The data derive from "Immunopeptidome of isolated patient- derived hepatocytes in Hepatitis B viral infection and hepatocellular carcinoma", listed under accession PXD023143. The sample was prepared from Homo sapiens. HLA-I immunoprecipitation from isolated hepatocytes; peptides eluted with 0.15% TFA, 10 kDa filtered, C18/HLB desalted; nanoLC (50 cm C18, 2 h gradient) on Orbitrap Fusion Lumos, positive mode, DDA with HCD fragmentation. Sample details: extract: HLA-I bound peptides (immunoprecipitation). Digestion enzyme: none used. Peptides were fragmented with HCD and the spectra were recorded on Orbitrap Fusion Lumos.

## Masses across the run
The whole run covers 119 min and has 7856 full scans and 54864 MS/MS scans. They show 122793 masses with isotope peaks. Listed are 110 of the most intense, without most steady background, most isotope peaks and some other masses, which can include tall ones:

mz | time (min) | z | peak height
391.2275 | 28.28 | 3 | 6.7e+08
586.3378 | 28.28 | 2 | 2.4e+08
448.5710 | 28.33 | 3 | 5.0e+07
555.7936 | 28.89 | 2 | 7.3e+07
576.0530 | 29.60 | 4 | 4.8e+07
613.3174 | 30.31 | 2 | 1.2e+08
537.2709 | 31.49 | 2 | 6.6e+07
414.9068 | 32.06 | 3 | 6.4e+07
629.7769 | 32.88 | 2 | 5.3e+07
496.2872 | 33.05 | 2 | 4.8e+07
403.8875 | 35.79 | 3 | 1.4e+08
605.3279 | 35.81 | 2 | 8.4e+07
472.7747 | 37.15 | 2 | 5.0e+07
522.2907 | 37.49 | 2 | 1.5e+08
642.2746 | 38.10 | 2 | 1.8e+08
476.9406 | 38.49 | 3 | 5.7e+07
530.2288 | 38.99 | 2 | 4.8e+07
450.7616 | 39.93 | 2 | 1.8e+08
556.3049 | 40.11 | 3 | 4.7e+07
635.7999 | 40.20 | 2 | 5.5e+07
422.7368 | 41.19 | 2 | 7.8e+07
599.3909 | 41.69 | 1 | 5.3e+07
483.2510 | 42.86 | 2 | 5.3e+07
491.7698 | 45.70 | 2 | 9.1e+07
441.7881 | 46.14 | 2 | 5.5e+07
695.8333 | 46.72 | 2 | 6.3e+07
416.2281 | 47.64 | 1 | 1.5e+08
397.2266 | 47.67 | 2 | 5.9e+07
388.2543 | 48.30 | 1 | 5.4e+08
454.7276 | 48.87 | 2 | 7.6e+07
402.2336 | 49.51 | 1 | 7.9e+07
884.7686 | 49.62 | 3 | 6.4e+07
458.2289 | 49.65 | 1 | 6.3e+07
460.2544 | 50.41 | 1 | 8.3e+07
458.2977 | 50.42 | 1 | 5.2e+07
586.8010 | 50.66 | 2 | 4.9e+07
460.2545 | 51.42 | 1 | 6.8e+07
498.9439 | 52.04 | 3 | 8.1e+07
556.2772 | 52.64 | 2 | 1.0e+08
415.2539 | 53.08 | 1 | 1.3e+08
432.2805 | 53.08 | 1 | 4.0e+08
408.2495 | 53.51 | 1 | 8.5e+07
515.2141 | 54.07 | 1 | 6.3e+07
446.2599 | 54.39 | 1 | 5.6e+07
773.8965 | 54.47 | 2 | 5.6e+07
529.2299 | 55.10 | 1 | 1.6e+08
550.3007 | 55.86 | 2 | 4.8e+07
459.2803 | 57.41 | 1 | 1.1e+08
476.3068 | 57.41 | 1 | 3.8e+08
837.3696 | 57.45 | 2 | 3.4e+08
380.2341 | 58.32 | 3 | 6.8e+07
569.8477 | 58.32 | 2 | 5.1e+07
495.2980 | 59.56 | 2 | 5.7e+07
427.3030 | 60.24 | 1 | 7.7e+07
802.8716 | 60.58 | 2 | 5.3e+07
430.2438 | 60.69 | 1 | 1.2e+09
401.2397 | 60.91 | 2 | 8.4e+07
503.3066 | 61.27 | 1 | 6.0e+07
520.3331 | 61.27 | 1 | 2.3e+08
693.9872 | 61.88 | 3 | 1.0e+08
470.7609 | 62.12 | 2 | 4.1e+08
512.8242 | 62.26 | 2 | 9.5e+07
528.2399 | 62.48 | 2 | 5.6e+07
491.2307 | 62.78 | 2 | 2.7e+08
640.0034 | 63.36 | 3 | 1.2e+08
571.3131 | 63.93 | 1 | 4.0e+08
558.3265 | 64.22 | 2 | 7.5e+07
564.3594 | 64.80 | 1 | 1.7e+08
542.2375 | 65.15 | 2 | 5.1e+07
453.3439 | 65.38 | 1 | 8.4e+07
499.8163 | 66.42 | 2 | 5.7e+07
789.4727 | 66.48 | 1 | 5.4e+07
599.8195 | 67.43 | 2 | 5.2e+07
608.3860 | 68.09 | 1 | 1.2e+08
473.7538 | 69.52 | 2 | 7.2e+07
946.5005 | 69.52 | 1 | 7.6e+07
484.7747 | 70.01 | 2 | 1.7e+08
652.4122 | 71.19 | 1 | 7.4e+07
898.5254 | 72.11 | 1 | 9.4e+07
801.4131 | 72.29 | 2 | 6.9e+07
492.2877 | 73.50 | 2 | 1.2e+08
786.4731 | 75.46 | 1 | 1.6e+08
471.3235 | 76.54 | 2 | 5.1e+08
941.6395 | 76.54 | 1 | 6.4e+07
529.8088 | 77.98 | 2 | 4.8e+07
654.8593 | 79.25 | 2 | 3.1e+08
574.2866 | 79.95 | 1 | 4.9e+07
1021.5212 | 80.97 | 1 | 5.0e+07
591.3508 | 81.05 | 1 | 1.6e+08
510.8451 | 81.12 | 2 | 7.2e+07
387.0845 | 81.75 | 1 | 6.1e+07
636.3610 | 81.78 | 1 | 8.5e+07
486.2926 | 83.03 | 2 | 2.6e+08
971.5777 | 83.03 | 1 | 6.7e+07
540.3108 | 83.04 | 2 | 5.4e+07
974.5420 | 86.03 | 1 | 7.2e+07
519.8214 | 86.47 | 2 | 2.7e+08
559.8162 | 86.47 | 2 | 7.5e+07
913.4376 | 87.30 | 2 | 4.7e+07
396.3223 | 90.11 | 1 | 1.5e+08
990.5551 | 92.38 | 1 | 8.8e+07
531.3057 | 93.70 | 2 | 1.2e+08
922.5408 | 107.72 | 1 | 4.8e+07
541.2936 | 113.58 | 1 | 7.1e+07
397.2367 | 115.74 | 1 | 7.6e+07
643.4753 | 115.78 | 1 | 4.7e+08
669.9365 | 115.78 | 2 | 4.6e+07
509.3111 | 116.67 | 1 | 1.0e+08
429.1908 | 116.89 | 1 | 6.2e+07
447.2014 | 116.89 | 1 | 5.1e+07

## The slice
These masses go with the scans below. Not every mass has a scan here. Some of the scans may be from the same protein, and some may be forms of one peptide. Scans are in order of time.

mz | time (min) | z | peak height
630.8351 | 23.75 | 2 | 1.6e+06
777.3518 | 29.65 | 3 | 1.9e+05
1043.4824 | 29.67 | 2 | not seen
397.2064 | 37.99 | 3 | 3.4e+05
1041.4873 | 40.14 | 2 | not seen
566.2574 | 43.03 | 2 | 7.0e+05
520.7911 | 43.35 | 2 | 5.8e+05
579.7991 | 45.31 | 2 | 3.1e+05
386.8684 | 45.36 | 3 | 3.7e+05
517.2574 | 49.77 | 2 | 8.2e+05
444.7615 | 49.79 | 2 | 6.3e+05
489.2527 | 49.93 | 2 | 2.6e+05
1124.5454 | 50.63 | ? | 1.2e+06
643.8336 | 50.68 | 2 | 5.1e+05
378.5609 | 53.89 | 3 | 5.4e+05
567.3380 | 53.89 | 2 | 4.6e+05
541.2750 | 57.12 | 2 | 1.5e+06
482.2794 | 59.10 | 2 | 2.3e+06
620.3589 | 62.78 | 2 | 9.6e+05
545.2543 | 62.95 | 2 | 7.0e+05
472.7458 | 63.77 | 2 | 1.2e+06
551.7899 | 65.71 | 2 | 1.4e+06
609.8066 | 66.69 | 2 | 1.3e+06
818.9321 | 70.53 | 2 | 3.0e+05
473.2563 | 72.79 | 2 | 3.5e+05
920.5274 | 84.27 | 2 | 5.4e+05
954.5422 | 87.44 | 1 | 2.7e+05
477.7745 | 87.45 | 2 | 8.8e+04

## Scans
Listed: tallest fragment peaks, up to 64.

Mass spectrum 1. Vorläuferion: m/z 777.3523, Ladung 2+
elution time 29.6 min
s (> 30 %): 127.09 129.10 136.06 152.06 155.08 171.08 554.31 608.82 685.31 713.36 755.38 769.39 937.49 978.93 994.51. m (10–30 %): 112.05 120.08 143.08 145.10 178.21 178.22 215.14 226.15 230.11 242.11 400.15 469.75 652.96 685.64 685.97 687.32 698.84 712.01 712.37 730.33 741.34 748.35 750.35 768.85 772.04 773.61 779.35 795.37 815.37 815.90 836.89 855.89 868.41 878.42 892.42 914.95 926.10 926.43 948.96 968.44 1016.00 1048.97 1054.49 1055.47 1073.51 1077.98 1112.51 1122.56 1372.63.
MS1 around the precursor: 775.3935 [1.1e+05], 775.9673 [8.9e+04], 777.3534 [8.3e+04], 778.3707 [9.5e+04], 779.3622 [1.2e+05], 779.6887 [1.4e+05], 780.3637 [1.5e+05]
Proposed sequence: no peptide assigned

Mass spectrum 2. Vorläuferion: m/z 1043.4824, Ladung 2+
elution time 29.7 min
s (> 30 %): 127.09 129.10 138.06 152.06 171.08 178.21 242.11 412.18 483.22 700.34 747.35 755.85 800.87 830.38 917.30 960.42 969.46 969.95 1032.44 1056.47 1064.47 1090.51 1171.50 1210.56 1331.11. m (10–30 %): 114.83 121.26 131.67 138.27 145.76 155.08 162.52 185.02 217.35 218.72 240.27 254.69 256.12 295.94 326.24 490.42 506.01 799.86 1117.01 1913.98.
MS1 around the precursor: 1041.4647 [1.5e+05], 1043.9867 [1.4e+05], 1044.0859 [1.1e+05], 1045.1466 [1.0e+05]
Proposed sequence: unidentified

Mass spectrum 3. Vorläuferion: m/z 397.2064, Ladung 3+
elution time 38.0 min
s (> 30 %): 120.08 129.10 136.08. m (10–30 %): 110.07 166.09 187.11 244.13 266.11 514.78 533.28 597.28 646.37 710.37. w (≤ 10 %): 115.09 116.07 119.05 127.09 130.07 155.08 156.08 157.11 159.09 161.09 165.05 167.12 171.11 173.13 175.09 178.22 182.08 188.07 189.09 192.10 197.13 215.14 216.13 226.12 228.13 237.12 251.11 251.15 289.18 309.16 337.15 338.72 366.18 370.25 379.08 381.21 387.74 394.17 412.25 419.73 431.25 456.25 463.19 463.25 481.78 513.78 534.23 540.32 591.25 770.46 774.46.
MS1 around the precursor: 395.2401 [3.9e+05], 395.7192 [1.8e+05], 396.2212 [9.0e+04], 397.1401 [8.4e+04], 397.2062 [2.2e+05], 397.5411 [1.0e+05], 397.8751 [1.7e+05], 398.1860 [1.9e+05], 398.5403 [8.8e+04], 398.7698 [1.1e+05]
Proposed sequence: YTSKLQRM(+15.99)F
Reliability: 0.99
Competing matches: none in contention
Ions assigned: 120.08 (immonium F); 136.08 (immonium Y); 166.09 (y1); 237.12 (a2); 387.74 (y6-CH4SO++); 419.73 (y6++); 431.25 (y7-CH4SO++); 463.25 (y7++); 481.78 (y8-CH4SO++); 513.78 (y8++); 533.28 (y4-CH4SO); 597.28 (y4); 646.37 (y5-CH4SO); 710.37 (y5); 774.46 (y6-CH4SO)

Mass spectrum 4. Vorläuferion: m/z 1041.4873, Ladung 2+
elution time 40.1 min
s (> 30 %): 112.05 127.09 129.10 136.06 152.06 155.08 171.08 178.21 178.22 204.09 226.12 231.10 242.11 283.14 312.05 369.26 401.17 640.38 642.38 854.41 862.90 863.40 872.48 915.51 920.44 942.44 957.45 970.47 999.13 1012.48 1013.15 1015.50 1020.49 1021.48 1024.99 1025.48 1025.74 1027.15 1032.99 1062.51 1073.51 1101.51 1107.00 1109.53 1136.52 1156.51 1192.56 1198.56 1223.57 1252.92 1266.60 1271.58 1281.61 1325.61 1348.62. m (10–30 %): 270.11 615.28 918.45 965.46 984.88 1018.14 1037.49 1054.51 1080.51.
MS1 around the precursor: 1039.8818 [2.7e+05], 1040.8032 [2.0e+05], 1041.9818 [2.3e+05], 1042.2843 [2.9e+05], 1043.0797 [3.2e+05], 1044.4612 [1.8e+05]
Proposed sequence: no confident match

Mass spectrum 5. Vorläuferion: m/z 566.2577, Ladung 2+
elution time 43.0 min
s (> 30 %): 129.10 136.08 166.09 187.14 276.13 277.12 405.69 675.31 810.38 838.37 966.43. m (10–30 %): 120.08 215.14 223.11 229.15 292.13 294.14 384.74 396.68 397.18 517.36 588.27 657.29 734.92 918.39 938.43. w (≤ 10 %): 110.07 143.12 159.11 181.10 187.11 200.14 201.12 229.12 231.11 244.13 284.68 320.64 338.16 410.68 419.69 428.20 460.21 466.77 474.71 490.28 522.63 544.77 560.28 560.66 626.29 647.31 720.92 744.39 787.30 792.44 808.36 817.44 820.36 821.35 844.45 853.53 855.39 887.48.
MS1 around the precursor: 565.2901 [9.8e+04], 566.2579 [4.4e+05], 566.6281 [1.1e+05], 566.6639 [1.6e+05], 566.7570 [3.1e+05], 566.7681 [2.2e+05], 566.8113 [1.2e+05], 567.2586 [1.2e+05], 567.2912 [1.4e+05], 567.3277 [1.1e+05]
Proposed sequence: TSRDQSYQF
Reliability: 0.99
Competing matches: none in contention
Ions assigned: 120.08 (immonium F); 136.08 (immonium Y); 166.09 (y1); 276.13 (y2-H2O); 277.12 (y2-NH3); 292.13 (internal YQ); 294.14 (y2); 338.16 (b6++); 410.68 (b7-H2O++); 419.69 (b7++); 460.21 (b4); 474.71 (b8-H2O++); 560.28 (a5); 588.27 (b5); 647.31 (a6); 657.29 (b6-H2O); 675.31 (b6); 810.38 (a7); 820.36 (b7-H2O); 838.37 (b7); 938.43 (a8); 966.43 (b8)

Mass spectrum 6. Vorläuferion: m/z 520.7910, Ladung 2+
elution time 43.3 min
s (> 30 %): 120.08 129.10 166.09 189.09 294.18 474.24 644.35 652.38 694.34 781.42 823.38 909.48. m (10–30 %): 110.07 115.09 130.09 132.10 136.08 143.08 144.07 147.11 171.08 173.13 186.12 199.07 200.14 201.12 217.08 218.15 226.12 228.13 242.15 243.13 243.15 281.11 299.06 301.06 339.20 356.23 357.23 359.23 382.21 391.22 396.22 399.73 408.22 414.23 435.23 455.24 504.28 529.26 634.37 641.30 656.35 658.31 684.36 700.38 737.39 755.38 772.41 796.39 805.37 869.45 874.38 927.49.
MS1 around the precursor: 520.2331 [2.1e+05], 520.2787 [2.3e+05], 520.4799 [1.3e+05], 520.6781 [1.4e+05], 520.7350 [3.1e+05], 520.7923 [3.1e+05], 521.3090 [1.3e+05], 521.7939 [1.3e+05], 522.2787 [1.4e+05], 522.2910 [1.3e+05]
Proposed sequence: LSRPPTEQL
Reliability: 0.98
Competing matches: none in contention
Ions assigned: 132.10 (y1); 173.13 (a2); 201.12 (b2); 242.15 (y2-H2O); 243.13 (y2-NH3); 357.23 (b3); 382.21 (b7-H2O++); 391.22 (b7++); 455.24 (b8++); 634.37 (b6-H2O); 652.38 (b6); 684.36 (y6); 781.42 (b7); 909.48 (b8); 927.49 (y8)

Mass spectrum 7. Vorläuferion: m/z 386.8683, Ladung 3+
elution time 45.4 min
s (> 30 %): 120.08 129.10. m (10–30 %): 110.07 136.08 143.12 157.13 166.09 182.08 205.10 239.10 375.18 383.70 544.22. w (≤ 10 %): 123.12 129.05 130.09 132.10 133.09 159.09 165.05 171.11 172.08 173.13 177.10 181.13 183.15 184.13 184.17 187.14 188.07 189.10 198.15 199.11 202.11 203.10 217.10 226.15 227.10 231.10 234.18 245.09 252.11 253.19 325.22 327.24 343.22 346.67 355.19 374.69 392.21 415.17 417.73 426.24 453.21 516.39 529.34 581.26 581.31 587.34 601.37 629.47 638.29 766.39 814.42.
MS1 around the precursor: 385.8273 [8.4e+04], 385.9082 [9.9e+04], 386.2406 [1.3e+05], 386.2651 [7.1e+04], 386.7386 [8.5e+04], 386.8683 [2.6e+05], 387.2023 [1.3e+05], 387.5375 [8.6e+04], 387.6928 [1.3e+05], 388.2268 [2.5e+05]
Proposed sequence: KSLDHQGINF
Reliability: 0.90
Competing matches: none in contention
Ions assigned: 110.07 (immonium H); 120.08 (immonium F); 166.09 (y1); 199.11 (b2-NH3); 346.67 (b6-NH3++); 355.19 (b6++); 374.69 (b7-H2O++); 375.18 (b7-NH3++); 383.70 (b7++); 453.21 (internal SLDH); 581.31 (b5); 766.39 (b7)

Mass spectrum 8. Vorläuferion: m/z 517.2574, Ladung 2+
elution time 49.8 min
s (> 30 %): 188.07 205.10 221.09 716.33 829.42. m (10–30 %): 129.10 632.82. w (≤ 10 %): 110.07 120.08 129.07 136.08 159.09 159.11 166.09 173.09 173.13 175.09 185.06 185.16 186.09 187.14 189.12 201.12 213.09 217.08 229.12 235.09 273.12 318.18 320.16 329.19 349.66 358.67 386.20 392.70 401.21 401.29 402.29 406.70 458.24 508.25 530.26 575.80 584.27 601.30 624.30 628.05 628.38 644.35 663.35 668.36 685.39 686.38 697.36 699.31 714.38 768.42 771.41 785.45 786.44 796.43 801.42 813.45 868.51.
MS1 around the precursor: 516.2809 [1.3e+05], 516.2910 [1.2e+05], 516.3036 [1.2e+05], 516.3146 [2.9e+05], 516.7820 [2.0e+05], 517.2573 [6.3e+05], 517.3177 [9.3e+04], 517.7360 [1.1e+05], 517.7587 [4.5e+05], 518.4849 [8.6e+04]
Proposed sequence: ATRSGQDLW
Reliability: 0.99
Competing matches: none in contention
Ions assigned: 159.09 (immonium W); 173.09 (b2); 186.09 (internal GQ); 201.12 (internal DL-CO); 205.10 (y1); 229.12 (internal DL); 273.12 (internal SGQ); 318.18 (y2); 329.19 (b3); 349.66 (b7-H2O++); 358.67 (b7++); 406.70 (b8-NH3++); 508.25 (parent-H2O++); 699.31 (b7-NH3); 716.33 (b7); 801.42 (a8); 829.42 (b8)

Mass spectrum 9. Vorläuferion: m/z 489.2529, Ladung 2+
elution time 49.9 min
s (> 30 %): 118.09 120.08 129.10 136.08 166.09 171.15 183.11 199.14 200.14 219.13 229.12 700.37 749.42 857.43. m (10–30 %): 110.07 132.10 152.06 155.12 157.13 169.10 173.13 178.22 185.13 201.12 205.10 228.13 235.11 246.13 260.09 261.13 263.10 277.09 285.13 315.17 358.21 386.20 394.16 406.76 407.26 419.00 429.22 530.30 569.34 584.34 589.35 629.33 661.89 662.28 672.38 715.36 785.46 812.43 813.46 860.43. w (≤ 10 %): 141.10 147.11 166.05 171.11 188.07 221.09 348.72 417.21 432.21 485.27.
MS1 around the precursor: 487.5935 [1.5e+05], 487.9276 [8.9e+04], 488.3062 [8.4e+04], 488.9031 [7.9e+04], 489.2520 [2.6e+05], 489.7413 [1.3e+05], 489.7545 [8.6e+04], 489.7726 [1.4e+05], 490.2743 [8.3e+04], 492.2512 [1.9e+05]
Proposed sequence: VVASNIM(+15.99)EV
Reliability: 0.30
Competing matches: VEKQVNNF (prob. 0.05)
Another sequence also explains some of the peaks.
Ions assigned, taking the likeliest candidate: 118.09 (y1); 171.15 (a2); 199.14 (b2); 229.12 (y2-H2O); 394.16 (y3); 584.34 (b6); 715.36 (y7-CH4SO); 860.43 (b8)

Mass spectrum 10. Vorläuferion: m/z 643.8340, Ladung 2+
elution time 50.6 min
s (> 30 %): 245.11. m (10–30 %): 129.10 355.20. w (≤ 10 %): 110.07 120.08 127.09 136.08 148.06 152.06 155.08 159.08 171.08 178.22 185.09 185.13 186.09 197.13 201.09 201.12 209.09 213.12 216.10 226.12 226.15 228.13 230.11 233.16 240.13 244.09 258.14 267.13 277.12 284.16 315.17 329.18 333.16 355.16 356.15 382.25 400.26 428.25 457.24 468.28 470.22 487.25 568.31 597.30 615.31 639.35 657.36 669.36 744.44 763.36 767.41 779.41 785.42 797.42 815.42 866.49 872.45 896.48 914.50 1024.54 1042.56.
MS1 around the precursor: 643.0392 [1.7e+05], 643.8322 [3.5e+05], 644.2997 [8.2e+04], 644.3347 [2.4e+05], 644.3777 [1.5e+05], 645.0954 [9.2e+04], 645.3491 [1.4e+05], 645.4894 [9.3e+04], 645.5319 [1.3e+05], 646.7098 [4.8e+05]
Proposed sequence: SAVGIGTTQVQPE
Reliability: 0.99
Competing matches: none in contention
Ions assigned: 148.06 (y1); 159.08 (b2); 226.12 (internal QP); 228.13 (internal QV); 230.11 (internal TQ); 240.13 (b3-H2O); 245.11 (y2); 258.14 (b3); 315.17 (b4); 329.18 (internal TQV); 355.16 (y3-H2O); 356.15 (y3-NH3); 400.26 (a5); 428.25 (b5); 457.24 (internal TQVQ); 568.31 (b7-H2O); 669.36 (b8-H2O); 797.42 (b9-H2O); 815.42 (b9); 896.48 (b10-H2O); 914.50 (b10); 1024.54 (b11-H2O); 1042.56 (b11)

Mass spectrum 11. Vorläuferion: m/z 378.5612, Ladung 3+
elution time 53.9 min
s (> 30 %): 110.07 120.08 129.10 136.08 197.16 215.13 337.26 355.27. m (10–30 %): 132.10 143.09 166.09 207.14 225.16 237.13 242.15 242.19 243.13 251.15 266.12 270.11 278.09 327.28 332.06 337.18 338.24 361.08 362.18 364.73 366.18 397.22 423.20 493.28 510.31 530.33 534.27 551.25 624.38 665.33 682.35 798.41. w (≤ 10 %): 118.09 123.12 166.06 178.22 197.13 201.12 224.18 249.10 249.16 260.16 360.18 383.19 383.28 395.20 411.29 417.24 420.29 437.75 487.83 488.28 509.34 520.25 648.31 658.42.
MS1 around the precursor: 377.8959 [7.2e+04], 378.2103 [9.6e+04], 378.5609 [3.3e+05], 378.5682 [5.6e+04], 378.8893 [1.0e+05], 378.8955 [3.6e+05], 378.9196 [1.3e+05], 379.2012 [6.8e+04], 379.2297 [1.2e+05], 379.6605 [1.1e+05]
Proposed sequence: KLLPGDIHQI
Reliability: 0.99
Competing matches: none in contention
Ions assigned: 110.07 (immonium H); 132.10 (y1); 224.18 (b2-H2O); 225.16 (b2-NH3); 242.15 (y2-H2O); 242.19 (b2); 243.13 (y2-NH3); 260.16 (y2); 270.11 (internal PGD); 327.28 (a3); 337.26 (b3-H2O); 338.24 (b3-NH3); 355.27 (b3); 366.18 (internal DIH); 383.19 (internal LPGD); 397.22 (y3); 423.20 (internal GDIH); 493.28 (y4-NH3); 509.34 (b5); 510.31 (y4); 520.25 (internal PGDIH); 624.38 (b6); 648.31 (internal PGDIHQ); 665.33 (y6-NH3); 682.35 (y6)

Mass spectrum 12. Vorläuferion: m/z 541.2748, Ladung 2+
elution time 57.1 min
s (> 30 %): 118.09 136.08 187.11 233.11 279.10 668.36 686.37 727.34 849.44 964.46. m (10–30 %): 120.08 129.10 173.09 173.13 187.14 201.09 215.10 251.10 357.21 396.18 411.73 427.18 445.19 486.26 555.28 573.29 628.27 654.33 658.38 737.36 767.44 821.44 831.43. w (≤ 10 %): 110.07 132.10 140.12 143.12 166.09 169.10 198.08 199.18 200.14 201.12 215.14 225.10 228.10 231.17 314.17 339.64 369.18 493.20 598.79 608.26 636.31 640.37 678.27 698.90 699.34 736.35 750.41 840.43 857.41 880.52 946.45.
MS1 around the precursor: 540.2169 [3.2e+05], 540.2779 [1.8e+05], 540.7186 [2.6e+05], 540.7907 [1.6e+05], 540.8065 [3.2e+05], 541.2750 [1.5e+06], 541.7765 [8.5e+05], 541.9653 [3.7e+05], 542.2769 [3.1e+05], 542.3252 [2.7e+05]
Proposed sequence: KLDESIYDV
Reliability: 0.99
Competing matches: none in contention
Ions assigned: 118.09 (y1); 136.08 (immonium Y); 173.13 (internal SI-CO); 201.12 (internal SI); 215.10 (y2-H2O); 233.11 (y2); 251.10 (internal YD-CO); 279.10 (internal YD); 357.21 (b3); 396.18 (y3); 445.19 (internal LDES); 486.26 (b4); 555.28 (b5-H2O); 573.29 (b5); 658.38 (a6); 668.36 (b6-H2O); 686.37 (b6); 821.44 (a7); 831.43 (b7-H2O); 849.44 (b7); 946.45 (b8-H2O); 964.46 (b8)

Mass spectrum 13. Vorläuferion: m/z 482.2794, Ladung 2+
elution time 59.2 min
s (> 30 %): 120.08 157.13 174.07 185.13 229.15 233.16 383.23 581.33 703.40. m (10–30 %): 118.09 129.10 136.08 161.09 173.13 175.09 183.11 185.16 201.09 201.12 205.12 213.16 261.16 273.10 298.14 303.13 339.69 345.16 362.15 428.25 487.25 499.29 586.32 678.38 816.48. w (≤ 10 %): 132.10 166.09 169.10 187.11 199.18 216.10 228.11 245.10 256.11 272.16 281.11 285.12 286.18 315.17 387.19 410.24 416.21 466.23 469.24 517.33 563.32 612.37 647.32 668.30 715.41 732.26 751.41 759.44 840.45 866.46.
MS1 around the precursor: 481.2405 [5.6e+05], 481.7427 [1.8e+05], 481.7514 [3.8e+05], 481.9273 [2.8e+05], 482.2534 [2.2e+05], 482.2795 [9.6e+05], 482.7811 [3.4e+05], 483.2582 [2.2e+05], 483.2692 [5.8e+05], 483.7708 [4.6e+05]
Proposed sequence: VLAPEAPPVA
Reliability: 0.80
Competing matches: FLGEKIASV (prob. 0.05)
Another sequence also explains some of the peaks.
Ions assigned, taking the likeliest candidate: 185.16 (a2); 213.16 (b2); 286.18 (y3); 383.23 (y4); 563.32 (b6-H2O); 581.33 (b6); 678.38 (b7)

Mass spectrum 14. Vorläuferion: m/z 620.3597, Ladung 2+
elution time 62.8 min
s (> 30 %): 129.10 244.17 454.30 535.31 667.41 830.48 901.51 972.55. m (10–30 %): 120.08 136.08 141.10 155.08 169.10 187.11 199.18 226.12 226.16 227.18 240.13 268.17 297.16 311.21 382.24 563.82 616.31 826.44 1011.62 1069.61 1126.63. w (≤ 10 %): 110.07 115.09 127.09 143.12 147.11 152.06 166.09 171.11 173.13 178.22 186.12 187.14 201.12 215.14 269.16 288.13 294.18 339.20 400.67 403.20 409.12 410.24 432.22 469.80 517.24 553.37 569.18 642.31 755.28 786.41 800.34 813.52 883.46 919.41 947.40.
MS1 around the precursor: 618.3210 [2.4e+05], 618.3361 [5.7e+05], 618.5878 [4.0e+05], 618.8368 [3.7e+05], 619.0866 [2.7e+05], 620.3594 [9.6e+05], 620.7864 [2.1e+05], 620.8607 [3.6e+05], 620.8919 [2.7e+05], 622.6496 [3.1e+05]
Proposed sequence: LGPAAYNVPLPK
Reliability: 0.99
Competing matches: none in contention
Ions assigned: 127.09 (internal GP-CO); 129.10 (y1-H2O); 136.08 (immonium Y); 141.10 (internal PA-CO); 143.12 (a2); 147.11 (y1); 155.08 (internal GP); 169.10 (internal PA); 171.11 (b2); 226.12 (internal GPA); 226.16 (y2-H2O); 240.13 (internal PAA); 244.17 (y2); 268.17 (b3); 297.16 (internal GPAA); 311.21 (a4); 339.20 (b4); 382.24 (a5); 403.20 (internal PAAY); 410.24 (b5); 454.30 (y4); 517.24 (internal PAAYN); 535.31 (y10++); 553.37 (y5); 563.82 (y11++); 616.31 (internal PAAYNV); 667.41 (y6); 786.41 (b8); 830.48 (y7); 883.46 (b9); 901.51 (y8); 972.55 (y9); 1069.61 (y10); 1126.63 (y11)

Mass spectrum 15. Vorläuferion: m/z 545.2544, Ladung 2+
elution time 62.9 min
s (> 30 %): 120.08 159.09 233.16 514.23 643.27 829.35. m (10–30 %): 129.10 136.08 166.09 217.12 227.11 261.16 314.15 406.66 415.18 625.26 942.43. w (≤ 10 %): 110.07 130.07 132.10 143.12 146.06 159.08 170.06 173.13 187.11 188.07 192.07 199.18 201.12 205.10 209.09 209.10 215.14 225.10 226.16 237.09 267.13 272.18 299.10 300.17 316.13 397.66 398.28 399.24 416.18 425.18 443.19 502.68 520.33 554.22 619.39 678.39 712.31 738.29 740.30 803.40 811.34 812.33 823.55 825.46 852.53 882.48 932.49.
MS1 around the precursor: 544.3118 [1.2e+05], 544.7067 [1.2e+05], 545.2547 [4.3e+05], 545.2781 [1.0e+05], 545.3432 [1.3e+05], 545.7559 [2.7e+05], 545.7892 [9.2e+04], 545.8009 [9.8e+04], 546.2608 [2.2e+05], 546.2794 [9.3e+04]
Proposed sequence: FLWEAESHA
Reliability: 0.99
Competing matches: none in contention
Ions assigned: 110.07 (immonium H); 120.08 (immonium F); 159.09 (immonium W); 209.10 (y2-H2O); 225.10 (internal SH); 227.11 (y2); 233.16 (a2); 261.16 (b2); 272.18 (internal LW-CO); 300.17 (internal LW); 314.15 (y3); 316.13 (internal WE); 415.18 (y7++); 425.18 (y4-H2O); 443.19 (y4); 514.23 (y5); 625.26 (y6-H2O); 643.27 (y6); 811.34 (y7-H2O); 829.35 (y7); 942.43 (y8)

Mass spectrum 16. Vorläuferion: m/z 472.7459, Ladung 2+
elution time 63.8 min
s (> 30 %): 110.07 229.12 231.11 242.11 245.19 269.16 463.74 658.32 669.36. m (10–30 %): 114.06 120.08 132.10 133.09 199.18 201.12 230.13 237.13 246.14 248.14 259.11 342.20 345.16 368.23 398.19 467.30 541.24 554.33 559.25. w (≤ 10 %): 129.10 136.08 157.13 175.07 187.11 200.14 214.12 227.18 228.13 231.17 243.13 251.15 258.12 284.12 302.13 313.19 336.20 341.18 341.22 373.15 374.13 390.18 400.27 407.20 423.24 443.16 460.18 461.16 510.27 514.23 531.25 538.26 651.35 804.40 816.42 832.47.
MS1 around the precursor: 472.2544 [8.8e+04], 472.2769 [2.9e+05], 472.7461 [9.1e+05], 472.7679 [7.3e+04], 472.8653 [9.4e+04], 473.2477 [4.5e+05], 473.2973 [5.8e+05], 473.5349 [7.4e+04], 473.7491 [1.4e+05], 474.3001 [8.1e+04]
Proposed sequence: QFDSVVHL
Reliability: 0.99
Competing matches: none in contention
Ions assigned: 110.07 (immonium H); 120.08 (immonium F); 132.10 (y1); 187.11 (internal SV); 237.13 (internal VH); 248.14 (a2); 251.15 (y2-H2O); 258.12 (b2-H2O); 259.11 (b2-NH3); 269.16 (y2); 284.12 (internal DSV-H2O); 302.13 (internal DSV); 336.20 (internal VVH); 368.23 (y3); 373.15 (b3-H2O); 374.13 (b3-NH3); 398.19 (b7-H2O++); 407.20 (b7++); 423.24 (internal SVVH); 460.18 (b4-H2O); 461.16 (b4-NH3); 463.74 (parent-H2O++); 467.30 (y4); 554.33 (y5); 559.25 (b5-H2O); 651.35 (y6-H2O); 658.32 (b6-H2O); 669.36 (y6); 816.42 (y7)

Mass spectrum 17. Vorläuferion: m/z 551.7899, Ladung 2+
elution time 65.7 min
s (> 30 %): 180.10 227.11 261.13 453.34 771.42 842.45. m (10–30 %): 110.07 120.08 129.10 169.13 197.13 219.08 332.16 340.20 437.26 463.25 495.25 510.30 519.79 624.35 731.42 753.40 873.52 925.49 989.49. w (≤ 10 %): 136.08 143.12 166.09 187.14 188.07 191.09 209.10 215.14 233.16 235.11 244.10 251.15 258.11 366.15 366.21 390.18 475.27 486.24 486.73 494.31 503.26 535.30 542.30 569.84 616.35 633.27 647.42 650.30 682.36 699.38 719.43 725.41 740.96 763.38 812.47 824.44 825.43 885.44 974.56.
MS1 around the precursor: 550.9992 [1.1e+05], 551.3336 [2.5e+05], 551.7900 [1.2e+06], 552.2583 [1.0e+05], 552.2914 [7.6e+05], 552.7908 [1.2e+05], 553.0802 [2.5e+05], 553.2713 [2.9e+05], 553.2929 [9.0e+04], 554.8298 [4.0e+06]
Proposed sequence: IM(+15.99)AFNGIIHA
Reliability: 0.99
Competing matches: none in contention
Ions assigned: 110.07 (immonium H); 120.08 (immonium F); 191.09 (internal M(+15.99)A-CO); 197.13 (b2-CH4SO); 209.10 (y2-H2O); 219.08 (internal M(+15.99)A); 227.11 (y2); 251.15 (internal IH); 261.13 (b2); 332.16 (b3); 340.20 (y3); 366.15 (internal M(+15.99)AF); 390.18 (internal AFNG); 463.25 (y9-CH4SO++); 486.73 (y9-NH3++); 495.25 (y9++); 510.30 (y5); 519.79 (parent-CH4SO++); 624.35 (y6); 633.27 (b6-NH3); 650.30 (b6); 699.38 (b7-CH4SO); 763.38 (b7); 771.42 (y7); 812.47 (b8-CH4SO); 825.43 (y8-NH3); 842.45 (y8); 925.49 (y9-CH4SO); 989.49 (y9)

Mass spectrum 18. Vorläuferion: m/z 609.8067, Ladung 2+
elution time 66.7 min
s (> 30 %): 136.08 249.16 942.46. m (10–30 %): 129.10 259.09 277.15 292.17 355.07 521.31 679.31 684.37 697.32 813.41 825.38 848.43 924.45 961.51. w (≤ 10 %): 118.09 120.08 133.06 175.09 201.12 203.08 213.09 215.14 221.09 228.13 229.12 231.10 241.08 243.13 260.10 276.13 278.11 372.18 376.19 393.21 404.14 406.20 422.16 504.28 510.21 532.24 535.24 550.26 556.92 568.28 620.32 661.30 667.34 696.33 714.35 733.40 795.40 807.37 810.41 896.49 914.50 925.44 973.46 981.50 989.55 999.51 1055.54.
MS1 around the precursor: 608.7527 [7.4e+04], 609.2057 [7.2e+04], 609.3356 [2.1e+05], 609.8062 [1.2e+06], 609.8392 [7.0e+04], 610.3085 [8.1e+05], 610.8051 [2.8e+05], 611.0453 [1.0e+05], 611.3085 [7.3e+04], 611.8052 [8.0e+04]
Proposed sequence: YLEEYKFQV
Reliability: 0.99
Competing matches: none in contention
Ions assigned: 118.09 (y1); 120.08 (immonium F); 136.08 (immonium Y); 215.14 (internal LE-CO); 228.13 (y2-H2O); 229.12 (y2-NH3); 231.10 (internal EE-CO); 241.08 (internal EE-H2O); 243.13 (internal LE); 249.16 (a2); 259.09 (internal EE); 276.13 (internal FQ); 277.15 (b2); 292.17 (internal YK); 372.18 (internal LEE); 376.19 (y3-NH3); 393.21 (y3); 404.14 (internal EEY-H2O); 406.20 (b3); 422.16 (internal EEY); 504.28 (y4-NH3); 521.31 (y4); 535.24 (b4); 568.28 (internal EYKF); 667.34 (y5-NH3); 684.37 (y5); 795.40 (y6-H2O); 813.41 (y6); 924.45 (y7-H2O); 942.46 (y7); 973.46 (b7); 1055.54 (y8)

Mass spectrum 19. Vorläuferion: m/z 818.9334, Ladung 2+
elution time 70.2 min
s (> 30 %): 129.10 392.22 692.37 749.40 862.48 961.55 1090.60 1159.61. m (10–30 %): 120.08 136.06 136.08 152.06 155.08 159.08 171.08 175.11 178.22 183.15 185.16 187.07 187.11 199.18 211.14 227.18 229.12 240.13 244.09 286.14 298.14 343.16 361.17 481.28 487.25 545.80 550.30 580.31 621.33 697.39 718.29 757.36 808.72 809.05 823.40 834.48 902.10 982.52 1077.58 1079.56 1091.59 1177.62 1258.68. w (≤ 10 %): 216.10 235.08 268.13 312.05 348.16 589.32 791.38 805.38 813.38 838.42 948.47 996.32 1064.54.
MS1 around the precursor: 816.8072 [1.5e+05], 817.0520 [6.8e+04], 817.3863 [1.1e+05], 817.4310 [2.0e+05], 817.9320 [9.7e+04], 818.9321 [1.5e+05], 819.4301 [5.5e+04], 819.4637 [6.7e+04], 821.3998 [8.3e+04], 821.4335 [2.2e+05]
Proposed sequence: no peptide assigned

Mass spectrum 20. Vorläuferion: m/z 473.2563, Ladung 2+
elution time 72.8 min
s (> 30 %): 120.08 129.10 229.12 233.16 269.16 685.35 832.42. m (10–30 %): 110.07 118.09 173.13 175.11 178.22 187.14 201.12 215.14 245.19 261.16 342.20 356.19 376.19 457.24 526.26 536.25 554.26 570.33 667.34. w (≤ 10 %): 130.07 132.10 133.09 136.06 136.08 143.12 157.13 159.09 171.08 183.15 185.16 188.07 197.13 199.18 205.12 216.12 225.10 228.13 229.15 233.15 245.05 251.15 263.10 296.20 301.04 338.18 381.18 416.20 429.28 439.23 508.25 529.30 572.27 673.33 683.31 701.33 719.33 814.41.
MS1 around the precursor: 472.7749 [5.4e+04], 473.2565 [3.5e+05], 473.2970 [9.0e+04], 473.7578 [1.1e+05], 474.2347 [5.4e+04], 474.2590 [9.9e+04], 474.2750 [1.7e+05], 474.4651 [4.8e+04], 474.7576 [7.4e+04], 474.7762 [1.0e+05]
Proposed sequence: IFDLTSHL
Reliability: 0.99
Competing matches: none in contention
Ions assigned: 110.07 (immonium H); 120.08 (immonium F); 132.10 (y1); 187.14 (internal LT-CO); 197.13 (internal LT-H2O); 201.12 (internal DL-CO); 215.14 (internal LT); 225.10 (internal SH); 229.12 (internal DL); 233.16 (a2); 251.15 (y2-H2O); 261.16 (b2); 263.10 (internal FD); 269.16 (y2); 338.18 (y3-H2O); 356.19 (y3); 376.19 (b3); 439.23 (y4-H2O); 457.24 (y4); 570.33 (y5); 667.34 (y6-H2O); 685.35 (y6); 814.41 (b7); 832.42 (y7)

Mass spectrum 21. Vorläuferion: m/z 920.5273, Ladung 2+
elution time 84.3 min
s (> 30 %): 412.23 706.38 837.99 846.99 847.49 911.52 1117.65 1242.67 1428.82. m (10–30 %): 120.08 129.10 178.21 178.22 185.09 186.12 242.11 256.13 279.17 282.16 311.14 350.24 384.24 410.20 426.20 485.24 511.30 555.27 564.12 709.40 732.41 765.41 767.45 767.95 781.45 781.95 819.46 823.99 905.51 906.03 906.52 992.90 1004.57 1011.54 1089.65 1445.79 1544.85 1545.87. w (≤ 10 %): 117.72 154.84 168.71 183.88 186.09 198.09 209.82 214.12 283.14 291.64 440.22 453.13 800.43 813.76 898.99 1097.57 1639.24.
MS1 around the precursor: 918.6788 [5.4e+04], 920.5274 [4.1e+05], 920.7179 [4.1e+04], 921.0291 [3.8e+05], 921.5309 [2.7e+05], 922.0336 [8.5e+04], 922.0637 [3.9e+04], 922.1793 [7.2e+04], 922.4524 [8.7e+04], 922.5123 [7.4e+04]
Proposed sequence: (+42.01)-AAARPSLGRVLPGSSVLF
Reliability: 0.90
Competing matches: none in contention
Ions assigned: 120.08 (immonium F); 185.09 (b2); 242.11 (internal PGS); 256.13 (b3); 279.17 (y2); 384.24 (a4); 412.23 (b4); 511.30 (b10++); 706.38 (y7); 709.40 (b7); 781.45 (b16++); 781.95 (b16++ isotope); 819.46 (y8); 837.99 (b17++); 911.52 (parent-H2O++); 1004.57 (b10-NH3); 1117.65 (b11-NH3); 1428.82 (y14); 1445.79 (b15-NH3); 1544.85 (b16-NH3)

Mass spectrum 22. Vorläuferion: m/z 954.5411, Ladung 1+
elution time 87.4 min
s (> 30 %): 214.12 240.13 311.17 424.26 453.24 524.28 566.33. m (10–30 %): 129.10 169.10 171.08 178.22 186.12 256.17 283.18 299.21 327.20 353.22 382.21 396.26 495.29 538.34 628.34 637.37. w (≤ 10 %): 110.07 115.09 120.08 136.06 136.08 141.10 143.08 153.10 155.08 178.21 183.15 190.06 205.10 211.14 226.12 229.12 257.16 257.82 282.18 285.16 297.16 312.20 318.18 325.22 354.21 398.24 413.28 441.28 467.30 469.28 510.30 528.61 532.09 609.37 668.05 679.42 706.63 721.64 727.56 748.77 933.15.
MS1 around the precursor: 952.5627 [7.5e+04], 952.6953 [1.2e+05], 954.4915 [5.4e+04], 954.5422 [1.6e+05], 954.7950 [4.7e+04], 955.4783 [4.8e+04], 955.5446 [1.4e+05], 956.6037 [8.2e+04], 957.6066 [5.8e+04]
Proposed sequence: AAALPAAALW
Reliability: 0.99
Competing matches: none in contention
Ions assigned: 115.09 (a2); 143.08 (b2); 186.12 (a3); 205.10 (y1); 214.12 (b3); 240.13 (internal PAA); 256.17 (internal AAL); 282.18 (internal ALP); 299.21 (a4); 311.17 (internal PAAA); 318.18 (y2); 327.20 (b4); 353.22 (internal AALP); 396.26 (a5); 424.26 (b5); 467.30 (a6); 495.29 (b6); 538.34 (a7); 566.33 (b7); 609.37 (a8); 628.34 (y6); 637.37 (b8)

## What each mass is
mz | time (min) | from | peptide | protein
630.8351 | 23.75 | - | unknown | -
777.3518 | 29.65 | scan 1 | unknown | -
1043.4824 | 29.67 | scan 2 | unknown | -
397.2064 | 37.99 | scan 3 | YTSKLQRM(+15.99)F | CUL1
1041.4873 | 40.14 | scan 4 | unknown | -
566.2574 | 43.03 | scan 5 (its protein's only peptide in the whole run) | TSRDQSYQF | ROGDI (rests on one peptide)
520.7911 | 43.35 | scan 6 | LSRPPTEQL | MINK1
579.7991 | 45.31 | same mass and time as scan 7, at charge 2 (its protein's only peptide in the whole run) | KSLDHQGINF | SIN3A (rests on one peptide)
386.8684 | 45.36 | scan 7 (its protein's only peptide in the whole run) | KSLDHQGINF | SIN3A (rests on one peptide)
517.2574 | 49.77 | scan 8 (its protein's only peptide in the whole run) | ATRSGQDLW | CCDC32 (rests on one peptide)
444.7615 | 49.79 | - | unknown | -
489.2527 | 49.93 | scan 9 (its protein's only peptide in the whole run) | VVASNIM(+15.99)EV (only a guess) | PFKFB3, if the peptide is right (rests on one peptide)
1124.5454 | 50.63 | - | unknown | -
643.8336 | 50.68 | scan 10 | SAVGIGTTQVQPE | IMMT
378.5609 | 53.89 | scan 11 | KLLPGDIHQI | DOCK1
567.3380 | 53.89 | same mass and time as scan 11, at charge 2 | KLLPGDIHQI | DOCK1
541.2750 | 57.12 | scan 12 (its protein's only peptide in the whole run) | KLDESIYDV | STRN3 (rests on one peptide)
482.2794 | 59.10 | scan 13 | VLAPEAPPVA (uncertain) | STAB1, if the peptide is right
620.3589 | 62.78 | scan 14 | LGPAAYNVPLPK | IMMT
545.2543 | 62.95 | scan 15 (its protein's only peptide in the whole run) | FLWEAESHA | STS (rests on one peptide)
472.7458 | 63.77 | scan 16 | QFDSVVHL | SOCS2
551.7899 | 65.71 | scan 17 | IM(+15.99)AFNGIIHA | STAB1
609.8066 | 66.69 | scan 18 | YLEEYKFQV | SOCS2
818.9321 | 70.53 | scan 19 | unknown | -
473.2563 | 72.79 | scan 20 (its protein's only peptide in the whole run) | IFDLTSHL | THAP12 (rests on one peptide)
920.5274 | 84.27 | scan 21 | (+42.01)-AAARPSLGRVLPGSSVLF | ISOC2
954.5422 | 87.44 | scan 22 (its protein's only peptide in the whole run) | AAALPAAALW | TAP1 (rests on one peptide)
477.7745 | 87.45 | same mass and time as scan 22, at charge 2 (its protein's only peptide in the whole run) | AAALPAAALW | TAP1 (rests on one peptide)

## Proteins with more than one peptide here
- Scans 10 and 14: 2 peptides of MICOS complex subunit MIC60 (IMMT, Q16891). These scans cover residues 90-101 and 746-758 of its 758 residues.
- Scans 16 and 18: 2 peptides of Suppressor of cytokine signaling 2 (SOCS2, O14508). These scans cover residues 118-125 and 190-198 of its 198 residues.